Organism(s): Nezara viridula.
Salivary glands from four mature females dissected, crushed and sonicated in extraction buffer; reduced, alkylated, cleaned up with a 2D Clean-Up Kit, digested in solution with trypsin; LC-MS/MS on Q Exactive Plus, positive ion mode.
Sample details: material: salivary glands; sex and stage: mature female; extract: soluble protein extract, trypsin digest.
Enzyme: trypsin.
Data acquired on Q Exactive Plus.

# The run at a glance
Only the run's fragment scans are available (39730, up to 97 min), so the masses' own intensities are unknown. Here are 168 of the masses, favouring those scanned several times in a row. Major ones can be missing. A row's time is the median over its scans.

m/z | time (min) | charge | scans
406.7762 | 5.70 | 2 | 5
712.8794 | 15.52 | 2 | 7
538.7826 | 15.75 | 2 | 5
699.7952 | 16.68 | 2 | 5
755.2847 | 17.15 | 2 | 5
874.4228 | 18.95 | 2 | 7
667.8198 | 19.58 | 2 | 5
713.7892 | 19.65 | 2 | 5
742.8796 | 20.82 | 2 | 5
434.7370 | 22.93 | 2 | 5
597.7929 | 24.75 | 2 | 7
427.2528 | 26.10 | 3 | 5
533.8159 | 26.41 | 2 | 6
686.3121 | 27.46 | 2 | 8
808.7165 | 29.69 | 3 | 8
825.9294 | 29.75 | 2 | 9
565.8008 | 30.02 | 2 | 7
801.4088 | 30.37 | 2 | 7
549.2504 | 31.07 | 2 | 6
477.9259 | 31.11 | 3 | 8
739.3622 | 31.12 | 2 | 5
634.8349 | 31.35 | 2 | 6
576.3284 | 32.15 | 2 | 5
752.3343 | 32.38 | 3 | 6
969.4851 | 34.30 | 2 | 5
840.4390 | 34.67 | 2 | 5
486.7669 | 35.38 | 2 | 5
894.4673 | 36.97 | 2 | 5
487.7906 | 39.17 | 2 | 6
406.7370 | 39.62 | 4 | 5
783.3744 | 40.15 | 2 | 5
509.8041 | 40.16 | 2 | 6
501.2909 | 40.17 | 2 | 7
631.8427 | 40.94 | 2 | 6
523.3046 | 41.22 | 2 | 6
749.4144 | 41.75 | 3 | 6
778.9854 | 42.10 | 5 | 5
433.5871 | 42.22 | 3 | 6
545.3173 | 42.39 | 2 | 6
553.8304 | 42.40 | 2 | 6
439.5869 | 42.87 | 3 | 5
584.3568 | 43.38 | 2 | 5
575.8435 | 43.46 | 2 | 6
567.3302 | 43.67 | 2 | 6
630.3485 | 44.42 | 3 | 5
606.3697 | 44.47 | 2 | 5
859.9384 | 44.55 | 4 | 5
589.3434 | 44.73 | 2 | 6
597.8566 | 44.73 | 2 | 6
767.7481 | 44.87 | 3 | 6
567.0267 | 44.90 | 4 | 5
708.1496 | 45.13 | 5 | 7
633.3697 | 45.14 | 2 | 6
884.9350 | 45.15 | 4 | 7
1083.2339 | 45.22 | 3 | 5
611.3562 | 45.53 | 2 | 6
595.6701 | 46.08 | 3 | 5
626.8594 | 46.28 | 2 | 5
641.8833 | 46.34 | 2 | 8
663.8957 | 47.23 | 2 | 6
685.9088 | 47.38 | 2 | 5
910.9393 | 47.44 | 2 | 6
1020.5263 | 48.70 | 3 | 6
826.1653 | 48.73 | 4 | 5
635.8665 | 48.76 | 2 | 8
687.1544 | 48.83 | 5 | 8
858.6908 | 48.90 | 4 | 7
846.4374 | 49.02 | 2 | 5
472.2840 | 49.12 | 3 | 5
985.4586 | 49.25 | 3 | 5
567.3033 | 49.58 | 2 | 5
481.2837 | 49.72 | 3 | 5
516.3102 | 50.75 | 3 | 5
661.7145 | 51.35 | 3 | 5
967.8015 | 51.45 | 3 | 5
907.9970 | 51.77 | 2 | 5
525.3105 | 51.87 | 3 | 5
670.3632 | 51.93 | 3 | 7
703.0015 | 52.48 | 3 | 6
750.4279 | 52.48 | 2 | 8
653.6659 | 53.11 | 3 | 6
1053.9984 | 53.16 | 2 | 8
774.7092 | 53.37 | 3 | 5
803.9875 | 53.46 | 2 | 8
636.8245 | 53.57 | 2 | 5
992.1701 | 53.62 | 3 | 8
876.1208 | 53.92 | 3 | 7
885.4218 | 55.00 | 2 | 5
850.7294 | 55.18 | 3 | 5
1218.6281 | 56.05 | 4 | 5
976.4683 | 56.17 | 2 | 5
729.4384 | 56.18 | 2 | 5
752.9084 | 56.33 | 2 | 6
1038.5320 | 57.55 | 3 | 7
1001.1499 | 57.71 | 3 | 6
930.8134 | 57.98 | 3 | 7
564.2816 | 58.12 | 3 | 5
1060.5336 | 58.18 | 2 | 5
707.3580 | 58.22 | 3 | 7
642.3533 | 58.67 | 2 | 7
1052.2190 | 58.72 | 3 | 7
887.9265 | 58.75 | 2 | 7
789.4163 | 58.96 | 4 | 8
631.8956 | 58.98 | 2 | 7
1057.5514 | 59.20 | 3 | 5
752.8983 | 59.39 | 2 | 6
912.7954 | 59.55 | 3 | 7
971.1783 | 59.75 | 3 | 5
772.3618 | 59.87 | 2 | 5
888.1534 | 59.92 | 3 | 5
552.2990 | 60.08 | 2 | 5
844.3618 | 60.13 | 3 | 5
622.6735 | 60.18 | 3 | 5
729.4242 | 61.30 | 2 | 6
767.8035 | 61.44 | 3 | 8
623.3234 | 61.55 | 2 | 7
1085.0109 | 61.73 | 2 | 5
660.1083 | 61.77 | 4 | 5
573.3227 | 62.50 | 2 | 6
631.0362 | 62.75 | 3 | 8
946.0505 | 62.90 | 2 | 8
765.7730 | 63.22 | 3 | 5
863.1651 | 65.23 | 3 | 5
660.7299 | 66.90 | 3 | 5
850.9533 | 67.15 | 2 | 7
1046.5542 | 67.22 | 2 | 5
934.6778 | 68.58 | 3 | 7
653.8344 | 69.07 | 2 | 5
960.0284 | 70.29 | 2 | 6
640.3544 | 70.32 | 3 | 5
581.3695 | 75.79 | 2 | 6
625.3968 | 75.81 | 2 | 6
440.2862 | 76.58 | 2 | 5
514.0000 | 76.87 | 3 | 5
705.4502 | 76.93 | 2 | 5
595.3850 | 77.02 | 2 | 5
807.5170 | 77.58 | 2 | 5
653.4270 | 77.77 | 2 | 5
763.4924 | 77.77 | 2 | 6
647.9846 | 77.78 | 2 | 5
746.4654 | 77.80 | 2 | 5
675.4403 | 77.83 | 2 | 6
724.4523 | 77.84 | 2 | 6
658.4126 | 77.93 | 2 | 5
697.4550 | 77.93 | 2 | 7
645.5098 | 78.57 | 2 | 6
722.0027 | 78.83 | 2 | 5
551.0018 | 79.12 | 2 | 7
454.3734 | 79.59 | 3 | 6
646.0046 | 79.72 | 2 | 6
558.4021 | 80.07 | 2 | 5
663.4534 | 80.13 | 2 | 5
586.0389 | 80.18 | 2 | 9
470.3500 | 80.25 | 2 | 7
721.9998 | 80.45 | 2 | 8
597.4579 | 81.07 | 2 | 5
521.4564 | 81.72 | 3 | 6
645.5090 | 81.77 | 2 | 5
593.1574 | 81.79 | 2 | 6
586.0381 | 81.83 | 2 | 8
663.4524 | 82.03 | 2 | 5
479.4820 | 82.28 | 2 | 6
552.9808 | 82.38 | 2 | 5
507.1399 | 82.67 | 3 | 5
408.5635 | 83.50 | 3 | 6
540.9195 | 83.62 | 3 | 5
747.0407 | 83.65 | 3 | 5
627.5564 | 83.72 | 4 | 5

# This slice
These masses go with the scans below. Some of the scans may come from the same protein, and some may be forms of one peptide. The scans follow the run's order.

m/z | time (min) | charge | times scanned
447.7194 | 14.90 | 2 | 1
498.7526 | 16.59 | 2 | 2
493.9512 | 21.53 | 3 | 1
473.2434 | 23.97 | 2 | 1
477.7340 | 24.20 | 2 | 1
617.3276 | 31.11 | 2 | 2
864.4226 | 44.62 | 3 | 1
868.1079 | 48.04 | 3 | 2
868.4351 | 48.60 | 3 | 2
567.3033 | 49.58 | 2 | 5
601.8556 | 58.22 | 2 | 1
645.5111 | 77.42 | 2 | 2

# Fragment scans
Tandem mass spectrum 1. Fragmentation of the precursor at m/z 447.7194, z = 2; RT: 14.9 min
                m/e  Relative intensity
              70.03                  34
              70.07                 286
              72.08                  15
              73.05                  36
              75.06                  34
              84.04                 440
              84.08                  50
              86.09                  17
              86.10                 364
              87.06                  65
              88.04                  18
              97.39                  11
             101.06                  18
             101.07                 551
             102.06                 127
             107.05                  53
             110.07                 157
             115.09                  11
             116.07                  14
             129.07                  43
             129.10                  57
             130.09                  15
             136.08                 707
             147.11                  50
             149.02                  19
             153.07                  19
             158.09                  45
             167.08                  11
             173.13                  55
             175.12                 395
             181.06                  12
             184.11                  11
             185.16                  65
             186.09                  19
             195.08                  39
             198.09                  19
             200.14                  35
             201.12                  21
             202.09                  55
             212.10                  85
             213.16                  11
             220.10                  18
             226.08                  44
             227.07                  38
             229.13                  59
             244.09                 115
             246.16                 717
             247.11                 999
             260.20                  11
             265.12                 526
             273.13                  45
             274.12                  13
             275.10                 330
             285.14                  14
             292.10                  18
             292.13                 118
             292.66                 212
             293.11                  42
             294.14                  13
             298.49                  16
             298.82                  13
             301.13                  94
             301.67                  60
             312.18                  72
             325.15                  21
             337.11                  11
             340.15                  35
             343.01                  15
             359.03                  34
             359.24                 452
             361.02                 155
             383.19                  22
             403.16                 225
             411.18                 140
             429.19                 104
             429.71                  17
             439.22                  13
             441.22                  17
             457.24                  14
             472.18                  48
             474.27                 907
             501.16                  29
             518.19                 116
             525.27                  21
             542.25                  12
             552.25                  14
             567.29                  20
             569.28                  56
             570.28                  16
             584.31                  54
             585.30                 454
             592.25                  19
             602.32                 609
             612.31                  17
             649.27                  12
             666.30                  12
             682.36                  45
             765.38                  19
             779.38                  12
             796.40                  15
Matched peaks:
ion	m/z
y1+	175.12
y2+	246.16
y3+	359.24
y4+	474.27
y5+	602.32
y5++	301.67
y6+	765.38
y6++	383.19
b2+	293.11
y1-NH3+	158.09
y2-NH3+	229.13
y4-NH3+	457.24
y5-H2O+	584.31
y5-NH3+	585.30
y5-H2O++	292.66
b2-H2O+	275.10
b3-H2O+	403.16
b4-H2O+	518.19
a1+	102.06
a2+	265.12
QD internal	244.09
YQ internal	292.13
imm. E-H2O	84.04
imm. L/I	86.10
imm. D	88.04
imm. Q	101.07
imm. Y	136.08
Top candidate: EYQDIAR (prob. 0.99)
Source protein: Medium-chain specific acyl-CoA dehydrogenase, mitochondrial (NEZAVI_LOCUS2722, A0A9P0GXU6)
Probable second peptide in the scan: HYQYGQNPNIQEHR, 4+, precursor 446.71. Ions: b2+ 301.13, b3+ 429.19, y3+ 441.22, y4+ 569.28, b4+ 592.25, b5+ 649.27, y5+ 682.36, y6+ 796.40

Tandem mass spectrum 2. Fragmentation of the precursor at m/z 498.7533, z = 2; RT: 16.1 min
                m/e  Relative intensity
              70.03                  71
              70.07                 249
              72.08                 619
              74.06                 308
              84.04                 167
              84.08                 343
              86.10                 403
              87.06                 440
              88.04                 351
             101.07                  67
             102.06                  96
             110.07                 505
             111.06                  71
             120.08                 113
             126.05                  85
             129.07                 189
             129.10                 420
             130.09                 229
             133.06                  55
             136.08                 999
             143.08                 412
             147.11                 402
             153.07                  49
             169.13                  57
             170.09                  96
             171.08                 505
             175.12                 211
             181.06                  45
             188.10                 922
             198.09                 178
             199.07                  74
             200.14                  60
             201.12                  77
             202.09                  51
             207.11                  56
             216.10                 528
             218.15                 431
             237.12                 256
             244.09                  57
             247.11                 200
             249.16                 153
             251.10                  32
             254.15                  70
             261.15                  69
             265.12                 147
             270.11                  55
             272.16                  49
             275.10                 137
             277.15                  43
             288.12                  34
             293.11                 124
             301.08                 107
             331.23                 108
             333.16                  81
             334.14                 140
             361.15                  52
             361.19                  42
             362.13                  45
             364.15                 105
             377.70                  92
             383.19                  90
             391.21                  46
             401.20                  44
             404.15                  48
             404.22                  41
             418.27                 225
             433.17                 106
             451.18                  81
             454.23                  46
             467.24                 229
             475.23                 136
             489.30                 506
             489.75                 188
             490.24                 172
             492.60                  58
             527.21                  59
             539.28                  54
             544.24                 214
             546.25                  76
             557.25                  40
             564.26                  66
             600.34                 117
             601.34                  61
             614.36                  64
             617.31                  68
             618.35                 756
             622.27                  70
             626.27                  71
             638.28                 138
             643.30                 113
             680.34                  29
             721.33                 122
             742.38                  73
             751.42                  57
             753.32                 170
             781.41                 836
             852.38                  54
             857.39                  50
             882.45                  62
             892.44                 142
Matched peaks:
ion	m/z
y1+	147.11
y2+	218.15
y3+	331.23
y4+	418.27
y5+	489.30
y6+	618.35
y7+	781.41
y7++	391.21
y8+	882.45
b2+	216.10
y1-H2O+	129.10
y1-NH3+	130.09
y2-H2O+	200.14
y2-NH3+	201.12
b2-H2O+	198.09
b2-NH3+	199.07
b3-H2O+	361.15
b3-NH3+	362.13
a1+	87.06
a2+	188.10
precursor-H2O++	489.75
precursor-NH3++	490.24
TY-CO internal	237.12
TY-H2O internal	247.11
ASI-H2O internal	254.15
TY internal	265.12
EAS-H2O internal	270.11
ASI internal	272.16
YE-H2O internal	275.10
EAS internal	288.12
YE internal	293.11
YEA internal	364.15
EASI internal	401.20
YEAS internal	451.18
imm. T	74.06
imm. E-H2O	84.04
imm. K-NH3	84.08
imm. L/I	86.10
imm. E	102.06
imm. Y	136.08
Top candidate: NTYEASIAK (prob. 0.99)
Source protein: Medium-chain specific acyl-CoA dehydrogenase, mitochondrial (NEZAVI_LOCUS2722, A0A9P0GXU6)
Probable second peptide in the scan: KGDNEVVDYNADR, 3+, precursor 498.90. Ions: y1+ 175.12, y4+ 475.23, b5+ 544.24, b6+ 643.30, y6+ 753.32, y7+ 852.38, b8+ 857.39

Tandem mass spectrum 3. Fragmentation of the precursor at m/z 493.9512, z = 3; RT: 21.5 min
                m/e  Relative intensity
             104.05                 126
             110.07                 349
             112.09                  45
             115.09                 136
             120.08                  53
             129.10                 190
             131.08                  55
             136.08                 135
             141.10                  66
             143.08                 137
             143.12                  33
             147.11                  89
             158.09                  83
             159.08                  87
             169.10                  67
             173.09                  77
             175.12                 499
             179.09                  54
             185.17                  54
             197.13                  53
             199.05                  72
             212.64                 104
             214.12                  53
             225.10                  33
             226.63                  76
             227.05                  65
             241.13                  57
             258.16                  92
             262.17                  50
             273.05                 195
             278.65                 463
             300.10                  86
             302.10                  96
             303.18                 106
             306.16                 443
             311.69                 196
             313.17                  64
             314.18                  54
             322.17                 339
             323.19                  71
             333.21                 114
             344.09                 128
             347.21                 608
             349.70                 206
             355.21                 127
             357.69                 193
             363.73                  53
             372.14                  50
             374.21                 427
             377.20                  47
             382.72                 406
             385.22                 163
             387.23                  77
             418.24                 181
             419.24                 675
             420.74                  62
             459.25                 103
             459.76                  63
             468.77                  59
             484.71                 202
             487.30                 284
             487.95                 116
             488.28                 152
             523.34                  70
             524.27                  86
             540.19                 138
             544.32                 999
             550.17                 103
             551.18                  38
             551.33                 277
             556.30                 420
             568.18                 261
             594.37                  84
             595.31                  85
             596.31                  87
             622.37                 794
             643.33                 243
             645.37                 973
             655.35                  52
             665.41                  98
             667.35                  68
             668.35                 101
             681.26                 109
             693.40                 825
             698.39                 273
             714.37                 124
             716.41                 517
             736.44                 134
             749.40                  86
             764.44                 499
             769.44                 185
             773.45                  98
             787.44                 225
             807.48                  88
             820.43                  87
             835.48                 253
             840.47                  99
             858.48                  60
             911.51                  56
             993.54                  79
Matched peaks:
ion	m/z
y1+	175.12
y2+	303.18
y3+	374.21
y4+	487.30
y5+	544.32
y6+	645.37
y6++	323.19
y7+	716.41
y8+	787.44
y9+	858.48
b2+	258.16
b3+	355.21
b4++	226.63
b5+	551.33
b6+	622.37
b6++	311.69
b7+	693.40
b7++	347.21
b8+	764.44
b8++	382.72
b9+	835.48
b9++	418.24
b10++	468.77
b11+	993.54
y1-NH3+	158.09
y6-H2O++	314.18
y7-H2O+	698.39
y7-H2O++	349.70
y8-H2O+	769.44
y8-H2O++	385.22
y9-H2O+	840.47
y9-H2O++	420.74
y10-H2O+	911.51
b2-NH3+	241.13
b10-H2O++	459.76
a5+	523.34
a6+	594.37
a7+	665.41
a8+	736.44
a9+	807.48
precursor-H2O+++	487.95
precursor-NH3+++	488.28
AA-CO internal	115.09
TG-CO internal	131.08
AA internal	143.08
TG internal	159.08
AT internal	173.09
PV internal	197.13
AAA internal	214.12
imm. R-NH3	112.09
Top candidate: TRPPVAAAATGLAQR (prob. 0.99)
Source protein: Medium-chain specific acyl-CoA dehydrogenase, mitochondrial (NEZAVI_LOCUS2722, A0A9P0GXU6)

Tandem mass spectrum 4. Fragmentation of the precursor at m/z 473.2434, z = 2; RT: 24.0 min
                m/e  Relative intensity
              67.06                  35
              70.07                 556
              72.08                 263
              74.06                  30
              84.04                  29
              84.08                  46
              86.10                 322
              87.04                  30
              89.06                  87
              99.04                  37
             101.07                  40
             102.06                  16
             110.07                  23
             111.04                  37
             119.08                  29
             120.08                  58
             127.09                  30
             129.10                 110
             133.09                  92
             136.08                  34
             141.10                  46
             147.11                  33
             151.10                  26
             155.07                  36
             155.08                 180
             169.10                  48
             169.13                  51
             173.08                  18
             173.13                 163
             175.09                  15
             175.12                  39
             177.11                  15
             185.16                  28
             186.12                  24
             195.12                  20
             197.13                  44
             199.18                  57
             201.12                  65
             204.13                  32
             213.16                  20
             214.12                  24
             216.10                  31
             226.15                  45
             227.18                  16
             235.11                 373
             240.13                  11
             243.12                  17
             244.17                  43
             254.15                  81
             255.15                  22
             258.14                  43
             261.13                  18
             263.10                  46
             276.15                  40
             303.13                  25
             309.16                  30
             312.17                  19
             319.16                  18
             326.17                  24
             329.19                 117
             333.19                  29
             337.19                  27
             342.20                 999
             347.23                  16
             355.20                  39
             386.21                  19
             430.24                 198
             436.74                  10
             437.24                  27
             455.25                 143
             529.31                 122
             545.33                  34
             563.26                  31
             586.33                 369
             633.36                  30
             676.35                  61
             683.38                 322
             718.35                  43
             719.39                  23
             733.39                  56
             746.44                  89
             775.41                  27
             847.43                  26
Matched peaks:
ion	m/z
y1+	175.12
y3+	329.19
y4+	430.24
y5+	529.31
y6+	586.33
y7+	683.38
y7++	342.20
b2+	263.10
y3-NH3+	312.17
y7-H2O++	333.19
a2+	235.11
PG-CO internal	127.09
PG internal	155.08
VT-CO internal	173.13
VT internal	201.12
GVT-H2O internal	240.13
PGV internal	254.15
GVT internal	258.14
PGVT internal	355.20
imm. P	70.07
imm. V	72.08
imm. T	74.06
imm. F	120.08
Top candidate: DFPGVTPGR (prob. 0.99)
Source protein: Medium-chain specific acyl-CoA dehydrogenase, mitochondrial (NEZAVI_LOCUS2722, A0A9P0GXU6)

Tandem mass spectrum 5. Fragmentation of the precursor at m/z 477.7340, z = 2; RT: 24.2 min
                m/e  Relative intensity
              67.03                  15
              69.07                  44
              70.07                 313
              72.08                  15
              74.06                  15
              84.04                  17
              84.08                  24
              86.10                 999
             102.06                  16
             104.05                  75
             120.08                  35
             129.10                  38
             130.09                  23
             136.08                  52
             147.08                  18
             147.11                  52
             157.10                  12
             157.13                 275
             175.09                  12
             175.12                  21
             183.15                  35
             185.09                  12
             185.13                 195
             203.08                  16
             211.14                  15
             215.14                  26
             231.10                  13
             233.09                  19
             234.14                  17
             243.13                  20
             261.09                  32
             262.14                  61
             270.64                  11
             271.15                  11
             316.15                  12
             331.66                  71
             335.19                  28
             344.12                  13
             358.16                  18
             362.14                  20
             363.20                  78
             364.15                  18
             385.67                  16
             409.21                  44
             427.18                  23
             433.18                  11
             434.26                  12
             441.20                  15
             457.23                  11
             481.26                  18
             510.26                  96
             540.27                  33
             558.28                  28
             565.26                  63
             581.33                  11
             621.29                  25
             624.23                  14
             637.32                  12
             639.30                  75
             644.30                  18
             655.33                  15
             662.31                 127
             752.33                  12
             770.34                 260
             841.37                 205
Matched peaks:
ion	m/z
y1+	147.11
y2+	262.14
y3+	409.21
y4+	510.26
y5+	639.30
y6+	770.34
y6++	385.67
y7+	841.37
b2+	185.13
y1-H2O+	129.10
y1-NH3+	130.09
y5-H2O+	621.29
y6-H2O+	752.33
a2+	157.13
AM-CO internal	175.09
AM internal	203.08
ET internal	231.10
ME-CO internal	233.09
ME internal	261.09
MET-H2O internal	344.12
MET internal	362.14
TFD internal	364.15
AMET internal	433.18
imm. T	74.06
imm. E-H2O	84.04
imm. K-NH3	84.08
imm. L/I	86.10
imm. E	102.06
imm. M	104.05
imm. F	120.08
Top candidate: IAMETFDK (prob. 0.99)
Source protein: Medium-chain specific acyl-CoA dehydrogenase, mitochondrial (NEZAVI_LOCUS2722, A0A9P0GXU6)

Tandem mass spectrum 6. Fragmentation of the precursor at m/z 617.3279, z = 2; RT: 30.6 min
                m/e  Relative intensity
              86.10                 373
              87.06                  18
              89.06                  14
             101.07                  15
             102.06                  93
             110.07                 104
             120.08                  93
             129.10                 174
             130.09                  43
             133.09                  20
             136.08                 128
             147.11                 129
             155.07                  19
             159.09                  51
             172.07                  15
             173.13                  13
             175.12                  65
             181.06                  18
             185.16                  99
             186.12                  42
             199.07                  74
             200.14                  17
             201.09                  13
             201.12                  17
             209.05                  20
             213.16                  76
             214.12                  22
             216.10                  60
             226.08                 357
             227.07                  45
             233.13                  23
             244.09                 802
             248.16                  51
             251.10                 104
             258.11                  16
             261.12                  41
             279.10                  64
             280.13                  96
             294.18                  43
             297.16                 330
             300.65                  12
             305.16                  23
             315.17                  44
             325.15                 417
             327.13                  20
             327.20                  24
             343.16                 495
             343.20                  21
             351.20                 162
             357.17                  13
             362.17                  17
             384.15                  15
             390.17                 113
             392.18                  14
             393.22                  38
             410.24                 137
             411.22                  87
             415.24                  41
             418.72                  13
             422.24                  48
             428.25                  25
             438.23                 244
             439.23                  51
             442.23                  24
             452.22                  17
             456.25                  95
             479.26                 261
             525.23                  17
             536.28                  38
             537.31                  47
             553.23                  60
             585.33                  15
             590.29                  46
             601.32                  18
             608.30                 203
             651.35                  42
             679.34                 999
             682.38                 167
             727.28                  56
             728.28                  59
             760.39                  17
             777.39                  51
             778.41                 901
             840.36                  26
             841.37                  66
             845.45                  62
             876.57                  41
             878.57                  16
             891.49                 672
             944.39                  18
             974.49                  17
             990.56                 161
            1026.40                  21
Matched peaks:
ion	m/z
y1+	147.11
y2+	294.18
y3+	351.20
y4+	422.24
y5+	479.26
y6+	608.30
y7+	679.34
y8+	778.41
y9+	891.49
y10+	990.56
b2+	244.09
b3+	343.16
b4+	456.25
y1-H2O+	129.10
y1-NH3+	130.09
y6-H2O+	590.29
y8-H2O+	760.39
b2-H2O+	226.08
b2-NH3+	227.07
b3-H2O+	325.15
b4-H2O+	438.23
b5-H2O+	537.31
a1+	102.06
a2+	216.10
a3+	315.17
a4+	428.25
VL-CO internal	185.16
NV-CO internal	186.12
AE internal	201.09
VL internal	213.16
NV internal	214.12
AEG internal	258.11
NVL internal	327.20
VAEG internal	357.17
imm. L/I	86.10
imm. N	87.06
imm. F	120.08
Top candidate: ENVLVAEGAGFK (prob. 0.99)
Source protein: Medium-chain specific acyl-CoA dehydrogenase, mitochondrial (NEZAVI_LOCUS2722, A0A9P0GXU6)

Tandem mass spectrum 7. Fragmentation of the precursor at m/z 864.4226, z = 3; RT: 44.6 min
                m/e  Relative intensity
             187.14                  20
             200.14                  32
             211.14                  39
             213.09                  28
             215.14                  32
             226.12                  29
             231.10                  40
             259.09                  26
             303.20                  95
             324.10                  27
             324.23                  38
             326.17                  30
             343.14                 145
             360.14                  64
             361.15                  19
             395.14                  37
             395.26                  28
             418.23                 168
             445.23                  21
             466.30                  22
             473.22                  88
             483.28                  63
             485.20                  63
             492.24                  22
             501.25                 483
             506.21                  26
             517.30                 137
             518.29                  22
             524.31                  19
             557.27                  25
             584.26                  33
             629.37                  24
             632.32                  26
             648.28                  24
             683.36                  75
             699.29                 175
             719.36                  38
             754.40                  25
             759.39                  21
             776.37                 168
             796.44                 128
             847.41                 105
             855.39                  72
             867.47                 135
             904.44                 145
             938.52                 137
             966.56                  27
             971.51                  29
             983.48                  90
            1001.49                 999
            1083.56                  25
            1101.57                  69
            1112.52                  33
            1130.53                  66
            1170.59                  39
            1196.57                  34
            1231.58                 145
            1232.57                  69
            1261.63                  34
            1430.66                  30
Matched peaks:
ion	m/z
y3+	303.20
y4+	418.23
y5+	517.30
y6+	632.32
y7+	719.36
y8+	776.37
y9+	847.41
y10+	904.44
y11+	1001.49
y11++	501.25
y12+	1130.53
y13+	1231.58
b2+	215.14
b4+	473.22
b6+	683.36
b7+	796.44
b8+	867.47
b9+	938.52
b10+	1101.57
b11+	1261.63
y11-H2O+	983.48
y11-H2O++	492.24
y12-H2O+	1112.52
b3-H2O+	326.17
b10-H2O+	1083.56
a2+	187.14
a4+	445.23
PL internal	211.14
TE-H2O internal	213.09
PGA internal	226.12
TE internal	231.10
EE internal	259.09
YC[Carbamidomethyl] internal	324.10
PLL internal	324.23
C[Carbamidomethyl]VT-H2O internal	343.14
TEE internal	360.14
C[Carbamidomethyl]VT internal	361.15
AYC[Carbamidomethyl] internal	395.14
PLLA internal	395.26
PLLAA internal	466.30
PGAGSD internal	485.20
Top candidate: LTEEPLLAAYC[Carbamidomethyl]VTEPGAGSDVN[Deamidated]GVK (prob. 0.99)
Source protein: Medium-chain specific acyl-CoA dehydrogenase, mitochondrial (NEZAVI_LOCUS2722, A0A9P0GXU6)

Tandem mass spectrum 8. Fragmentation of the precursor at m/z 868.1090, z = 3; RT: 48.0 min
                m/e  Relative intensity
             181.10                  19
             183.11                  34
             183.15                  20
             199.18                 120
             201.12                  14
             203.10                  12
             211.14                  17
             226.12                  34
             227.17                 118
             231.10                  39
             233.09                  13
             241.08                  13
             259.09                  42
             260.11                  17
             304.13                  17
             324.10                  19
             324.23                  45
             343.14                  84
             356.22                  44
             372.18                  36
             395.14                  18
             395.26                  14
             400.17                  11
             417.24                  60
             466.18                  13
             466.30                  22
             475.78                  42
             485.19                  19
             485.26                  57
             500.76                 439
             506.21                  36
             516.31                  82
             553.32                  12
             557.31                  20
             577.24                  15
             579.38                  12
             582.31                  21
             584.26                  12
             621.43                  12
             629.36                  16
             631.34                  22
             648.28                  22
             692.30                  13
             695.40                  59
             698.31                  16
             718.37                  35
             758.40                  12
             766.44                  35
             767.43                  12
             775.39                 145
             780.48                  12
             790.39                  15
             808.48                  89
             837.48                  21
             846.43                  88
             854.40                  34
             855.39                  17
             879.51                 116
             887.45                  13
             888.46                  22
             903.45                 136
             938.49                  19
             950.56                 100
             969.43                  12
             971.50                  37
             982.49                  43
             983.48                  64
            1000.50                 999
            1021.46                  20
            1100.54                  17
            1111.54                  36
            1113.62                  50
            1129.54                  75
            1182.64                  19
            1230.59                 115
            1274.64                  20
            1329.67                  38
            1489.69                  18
Matched peaks:
ion	m/z
y4+	417.24
y5+	516.31
y6+	631.34
y7+	718.37
y8+	775.39
y9+	846.43
y10+	903.45
y11+	1000.50
y11++	500.76
y12+	1129.54
y13+	1230.59
y14+	1329.67
y15+	1489.69
b2+	227.17
b3+	356.22
b4+	485.26
b5+	582.31
b6+	695.40
b7+	808.48
b8+	879.51
b9+	950.56
b10+	1113.62
y11-H2O+	982.49
y11-NH3+	983.48
y12-H2O+	1111.54
a2+	199.18
VT-H2O internal	183.11
PL-CO internal	183.15
VT internal	201.12
TE-CO internal	203.10
PL internal	211.14
PGA internal	226.12
TE internal	231.10
EE-H2O internal	241.08
EE internal	259.09
C[Carbamidomethyl]V internal	260.11
YC[Carbamidomethyl] internal	324.10
PLL internal	324.23
IEE internal	372.18
AYC[Carbamidomethyl] internal	395.14
PLLA internal	395.26
PLLAA internal	466.30
PGAGSD internal	485.19
PLLAAY internal	629.36
Top candidate: LIEEPLLAAYC[Carbamidomethyl]VTEPGAGSDVNGVK (prob. 0.99)
Source protein: Medium-chain specific acyl-CoA dehydrogenase, mitochondrial (NEZAVI_LOCUS2722, A0A9P0GXU6)

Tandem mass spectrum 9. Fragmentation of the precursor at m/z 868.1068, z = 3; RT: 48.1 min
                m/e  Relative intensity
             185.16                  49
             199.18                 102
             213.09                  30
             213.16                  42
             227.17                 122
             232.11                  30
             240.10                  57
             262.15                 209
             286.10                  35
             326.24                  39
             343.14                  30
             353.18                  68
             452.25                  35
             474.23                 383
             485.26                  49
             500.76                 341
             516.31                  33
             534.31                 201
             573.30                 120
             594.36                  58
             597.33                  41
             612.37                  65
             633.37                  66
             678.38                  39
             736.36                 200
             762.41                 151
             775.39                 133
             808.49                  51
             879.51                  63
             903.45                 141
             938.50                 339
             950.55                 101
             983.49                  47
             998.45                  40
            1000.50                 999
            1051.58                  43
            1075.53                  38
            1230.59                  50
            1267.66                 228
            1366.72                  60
The same precursor as scan 8 and at about the same time. The peaks in common include that scan's b8+, b9+, y5+, y8+, y10+, y11+, y11++ and y13+.
Matched peaks:
ion	m/z
y5+	516.31
y8+	775.39
y10+	903.45
y11+	1000.50
y11++	500.76
y13+	1230.59
b2+	227.17
b4+	485.26
b7+	808.49
b8+	879.51
b9+	950.55
a2+	199.18
Top candidate: LIEEPLLAAYC[Carbamidomethyl]VTEPGAGSDVNGVK (prob. 0.90)
Source protein: Medium-chain specific acyl-CoA dehydrogenase, mitochondrial (NEZAVI_LOCUS2722, A0A9P0GXU6)

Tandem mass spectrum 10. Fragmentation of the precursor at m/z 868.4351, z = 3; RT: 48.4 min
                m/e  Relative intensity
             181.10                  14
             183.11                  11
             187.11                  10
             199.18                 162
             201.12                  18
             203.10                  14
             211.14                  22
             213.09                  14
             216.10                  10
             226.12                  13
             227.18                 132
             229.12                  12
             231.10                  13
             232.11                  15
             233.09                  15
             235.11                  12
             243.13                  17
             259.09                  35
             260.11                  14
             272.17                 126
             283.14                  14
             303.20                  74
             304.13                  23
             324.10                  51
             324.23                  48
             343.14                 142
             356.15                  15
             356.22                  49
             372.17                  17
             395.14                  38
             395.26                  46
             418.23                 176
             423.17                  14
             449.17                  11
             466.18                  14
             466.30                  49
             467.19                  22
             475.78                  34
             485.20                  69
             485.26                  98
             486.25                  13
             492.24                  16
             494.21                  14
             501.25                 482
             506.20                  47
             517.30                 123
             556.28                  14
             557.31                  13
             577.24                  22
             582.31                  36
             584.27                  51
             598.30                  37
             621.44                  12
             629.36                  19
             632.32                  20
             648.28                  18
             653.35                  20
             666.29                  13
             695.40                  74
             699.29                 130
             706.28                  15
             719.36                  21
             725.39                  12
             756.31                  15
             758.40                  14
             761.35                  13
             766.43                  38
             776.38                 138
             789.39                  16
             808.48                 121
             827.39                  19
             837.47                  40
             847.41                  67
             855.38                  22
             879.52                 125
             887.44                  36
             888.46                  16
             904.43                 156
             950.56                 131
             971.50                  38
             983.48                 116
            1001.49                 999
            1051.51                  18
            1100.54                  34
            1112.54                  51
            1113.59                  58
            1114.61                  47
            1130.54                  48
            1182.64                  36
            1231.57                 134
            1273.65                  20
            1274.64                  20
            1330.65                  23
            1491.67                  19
Compared with scan 8, this peptide measures about 0.98 Da heavier. The peaks in common include that scan's b2+, b3+, b4+, b5+, b6+, b7+, b8+ and b9+. Moved by the same mass: scan 8's y4+ to 418.23, y5+ to 517.30, y6+ to 632.32, y7+ to 719.36, y8+ to 776.38.
Matched peaks:
ion	m/z
y3+	303.20
y4+	418.23
y5+	517.30
y6+	632.32
y7+	719.36
y8+	776.38
y9+	847.41
y10+	904.43
y11+	1001.49
y11++	501.25
y12+	1130.54
y13+	1231.57
y14+	1330.65
b2+	227.18
b3+	356.22
b4+	485.26
b5+	582.31
b6+	695.40
b7+	808.48
b8+	879.52
b9+	950.56
b11+	1273.65
y11-H2O+	983.48
y11-H2O++	492.24
y21-NH3++	1051.51
a2+	199.18
VT-H2O internal	183.11
VT internal	201.12
TE-CO internal	203.10
PL internal	211.14
TE-H2O internal	213.09
AGS internal	216.10
PGA internal	226.12
TE internal	231.10
C[Carbamidomethyl]V-CO internal	232.11
AY internal	235.11
IE internal	243.13
EE internal	259.09
C[Carbamidomethyl]V internal	260.11
PGAG internal	283.14
YC[Carbamidomethyl] internal	324.10
PLL internal	324.23
EEP internal	356.15
IEE internal	372.17
AYC[Carbamidomethyl] internal	395.14
PLLA internal	395.26
YC[Carbamidomethyl]V internal	423.17
AAYC[Carbamidomethyl] internal	466.18
PLLAA internal	466.30
AYC[Carbamidomethyl]V internal	494.21
PLLAAY internal	629.36
b11+ isotope	1274.64
Top candidate: LIEEPLLAAYC[Carbamidomethyl]VTEPGAGSDVN[Deamidated]GVK (prob. 0.99)
Source protein: Medium-chain specific acyl-CoA dehydrogenase, mitochondrial (NEZAVI_LOCUS2722, A0A9P0GXU6)

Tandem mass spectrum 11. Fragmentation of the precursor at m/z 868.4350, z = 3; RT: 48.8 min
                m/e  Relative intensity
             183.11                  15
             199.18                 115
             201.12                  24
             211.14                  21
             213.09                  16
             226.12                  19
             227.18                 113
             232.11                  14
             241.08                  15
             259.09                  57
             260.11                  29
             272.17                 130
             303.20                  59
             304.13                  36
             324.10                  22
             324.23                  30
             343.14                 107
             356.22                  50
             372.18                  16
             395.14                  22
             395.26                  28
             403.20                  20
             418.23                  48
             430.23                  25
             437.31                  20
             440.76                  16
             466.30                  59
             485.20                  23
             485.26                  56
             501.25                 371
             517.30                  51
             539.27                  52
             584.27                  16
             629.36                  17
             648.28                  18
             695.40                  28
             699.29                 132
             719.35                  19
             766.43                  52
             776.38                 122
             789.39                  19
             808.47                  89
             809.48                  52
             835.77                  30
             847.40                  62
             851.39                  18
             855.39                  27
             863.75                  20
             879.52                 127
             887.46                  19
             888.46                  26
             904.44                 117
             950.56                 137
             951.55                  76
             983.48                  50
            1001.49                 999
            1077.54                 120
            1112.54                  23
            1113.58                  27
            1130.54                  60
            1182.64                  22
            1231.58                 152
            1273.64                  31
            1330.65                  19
Same precursor as scan 10 and at about the same time. The peaks in common include scan 10's y8+, y9+, y10+, y11+, y11++, y12+, y13+ and y14+.
Matched peaks:
ion	m/z
y3+	303.20
y4+	418.23
y5+	517.30
y7+	719.35
y8+	776.38
y9+	847.40
y10+	904.44
y11+	1001.49
y11++	501.25
y12+	1130.54
y13+	1231.58
y14+	1330.65
b2+	227.18
b3+	356.22
b4+	485.26
b6+	695.40
b7+	808.47
b8+	879.52
b9+	950.56
b11+	1273.64
y11-H2O+	983.48
a2+	199.18
VT-H2O internal	183.11
VT internal	201.12
PL internal	211.14
PGA internal	226.12
C[Carbamidomethyl]V-CO internal	232.11
EE-H2O internal	241.08
EE internal	259.09
C[Carbamidomethyl]V internal	260.11
YC[Carbamidomethyl] internal	324.10
PLL internal	324.23
IEE internal	372.18
AYC[Carbamidomethyl] internal	395.14
PLLA internal	395.26
PLLAA internal	466.30
PGAGSD internal	485.20
PLLAAY internal	629.36
Top candidate: LIEEPLLAAYC[Carbamidomethyl]VTEPGAGSDVN[Deamidated]GVK (prob. 0.99)
Source protein: Medium-chain specific acyl-CoA dehydrogenase, mitochondrial (NEZAVI_LOCUS2722, A0A9P0GXU6)

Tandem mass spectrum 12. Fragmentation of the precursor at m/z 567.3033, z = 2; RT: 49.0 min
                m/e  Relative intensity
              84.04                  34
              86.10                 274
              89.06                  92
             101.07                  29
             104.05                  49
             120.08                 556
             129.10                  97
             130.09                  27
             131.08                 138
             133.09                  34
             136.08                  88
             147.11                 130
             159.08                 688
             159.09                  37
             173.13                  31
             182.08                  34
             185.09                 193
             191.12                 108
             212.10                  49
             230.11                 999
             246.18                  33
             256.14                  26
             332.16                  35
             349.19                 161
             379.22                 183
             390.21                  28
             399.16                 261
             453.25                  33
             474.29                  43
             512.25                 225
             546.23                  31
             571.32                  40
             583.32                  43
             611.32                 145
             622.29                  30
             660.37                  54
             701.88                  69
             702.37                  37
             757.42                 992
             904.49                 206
Matched peaks:
ion	m/z
y1+	147.11
y2+	246.18
y4+	474.29
y5+	660.37
y6+	757.42
y6++	379.22
y7+	904.49
b2+	159.08
b3+	230.11
y1-H2O+	129.10
y1-NH3+	130.09
b3-H2O+	212.10
a2+	131.08
PWD internal	399.16
PWDL internal	512.25
FPWD internal	546.23
PWDLV internal	611.32
imm. L/I	86.10
imm. F	120.08
imm. W	159.09
Top candidate: TGAFPWDLVK (prob. 0.50); else TGAFPWDIVK (prob. 0.50)
Mass alone cannot separate the I and L versions.
Source protein: Medium-chain specific acyl-CoA dehydrogenase, mitochondrial (NEZAVI_LOCUS2722, A0A9P0GXU6)

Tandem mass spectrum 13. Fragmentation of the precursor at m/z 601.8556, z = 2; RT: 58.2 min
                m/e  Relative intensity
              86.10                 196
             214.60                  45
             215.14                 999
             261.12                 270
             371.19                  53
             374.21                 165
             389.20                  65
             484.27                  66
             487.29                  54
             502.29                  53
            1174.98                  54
Matched peaks:
ion	m/z
b2+	215.14
b4+	389.20
b5+	502.29
b4-H2O+	371.19
b5-H2O+	484.27
PY internal	261.12
IPY internal	374.21
LIPY internal	487.29
imm. L/I	86.10
Top candidate: ITSSLIPYIPV (prob. 0.90)
Source protein: Uncharacterized protein (NEZAVI_LOCUS10319, A0A9P0MN23)

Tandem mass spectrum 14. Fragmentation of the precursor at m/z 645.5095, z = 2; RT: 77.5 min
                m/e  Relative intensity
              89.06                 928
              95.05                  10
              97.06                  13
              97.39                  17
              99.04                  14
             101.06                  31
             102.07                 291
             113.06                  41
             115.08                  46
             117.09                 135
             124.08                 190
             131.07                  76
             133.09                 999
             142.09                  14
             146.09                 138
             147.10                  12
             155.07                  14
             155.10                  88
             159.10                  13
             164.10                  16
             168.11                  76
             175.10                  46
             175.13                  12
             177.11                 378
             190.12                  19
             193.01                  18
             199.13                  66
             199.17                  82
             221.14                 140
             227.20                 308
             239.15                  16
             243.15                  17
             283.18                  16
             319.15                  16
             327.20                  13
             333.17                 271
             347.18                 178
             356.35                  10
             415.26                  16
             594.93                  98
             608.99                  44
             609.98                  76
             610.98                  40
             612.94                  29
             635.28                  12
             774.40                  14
Matched peaks: no ion series assigned
Top candidate: none found

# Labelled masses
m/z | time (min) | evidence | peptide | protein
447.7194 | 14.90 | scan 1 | EYQDIAR | Medium-chain specific acyl-CoA dehydrogenase, mitochondrial (A0A9P0GXU6)
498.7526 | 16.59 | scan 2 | NTYEASIAK | Medium-chain specific acyl-CoA dehydrogenase, mitochondrial (A0A9P0GXU6)
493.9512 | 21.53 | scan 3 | TRPPVAAAATGLAQR | Medium-chain specific acyl-CoA dehydrogenase, mitochondrial (A0A9P0GXU6)
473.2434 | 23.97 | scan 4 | DFPGVTPGR | Medium-chain specific acyl-CoA dehydrogenase, mitochondrial (A0A9P0GXU6)
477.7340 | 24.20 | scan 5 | IAMETFDK | Medium-chain specific acyl-CoA dehydrogenase, mitochondrial (A0A9P0GXU6)
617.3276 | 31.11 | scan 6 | ENVLVAEGAGFK | Medium-chain specific acyl-CoA dehydrogenase, mitochondrial (A0A9P0GXU6)
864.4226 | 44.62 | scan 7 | LTEEPLLAAYC[Carbamidomethyl]VTEPGAGSDVN[Deamidated]GVK | Medium-chain specific acyl-CoA dehydrogenase, mitochondrial (A0A9P0GXU6)
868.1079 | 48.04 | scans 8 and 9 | LIEEPLLAAYC[Carbamidomethyl]VTEPGAGSDVNGVK | Medium-chain specific acyl-CoA dehydrogenase, mitochondrial (A0A9P0GXU6)
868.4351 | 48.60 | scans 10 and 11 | LIEEPLLAAYC[Carbamidomethyl]VTEPGAGSDVN[Deamidated]GVK | Medium-chain specific acyl-CoA dehydrogenase, mitochondrial (A0A9P0GXU6)
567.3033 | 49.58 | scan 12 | TGAFPWDLVK (I or L uncertain) | Medium-chain specific acyl-CoA dehydrogenase, mitochondrial (A0A9P0GXU6)
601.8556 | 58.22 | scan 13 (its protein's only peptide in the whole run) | ITSSLIPYIPV | Uncharacterized protein (A0A9P0MN23) (rests on one peptide)
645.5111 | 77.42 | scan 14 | no label | -

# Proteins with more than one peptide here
- Scans 1, 2, 3, 4, 5, 6, 7, 8, 9, 10, 11 and 12: 9 peptides of Medium-chain specific acyl-CoA dehydrogenase, mitochondrial (NEZAVI_LOCUS2722, A0A9P0GXU6). These scans cover residues 43-49, 66-75, 145-169, 223-231, 256-290, 339-347 and 458-482 of its 840 residues.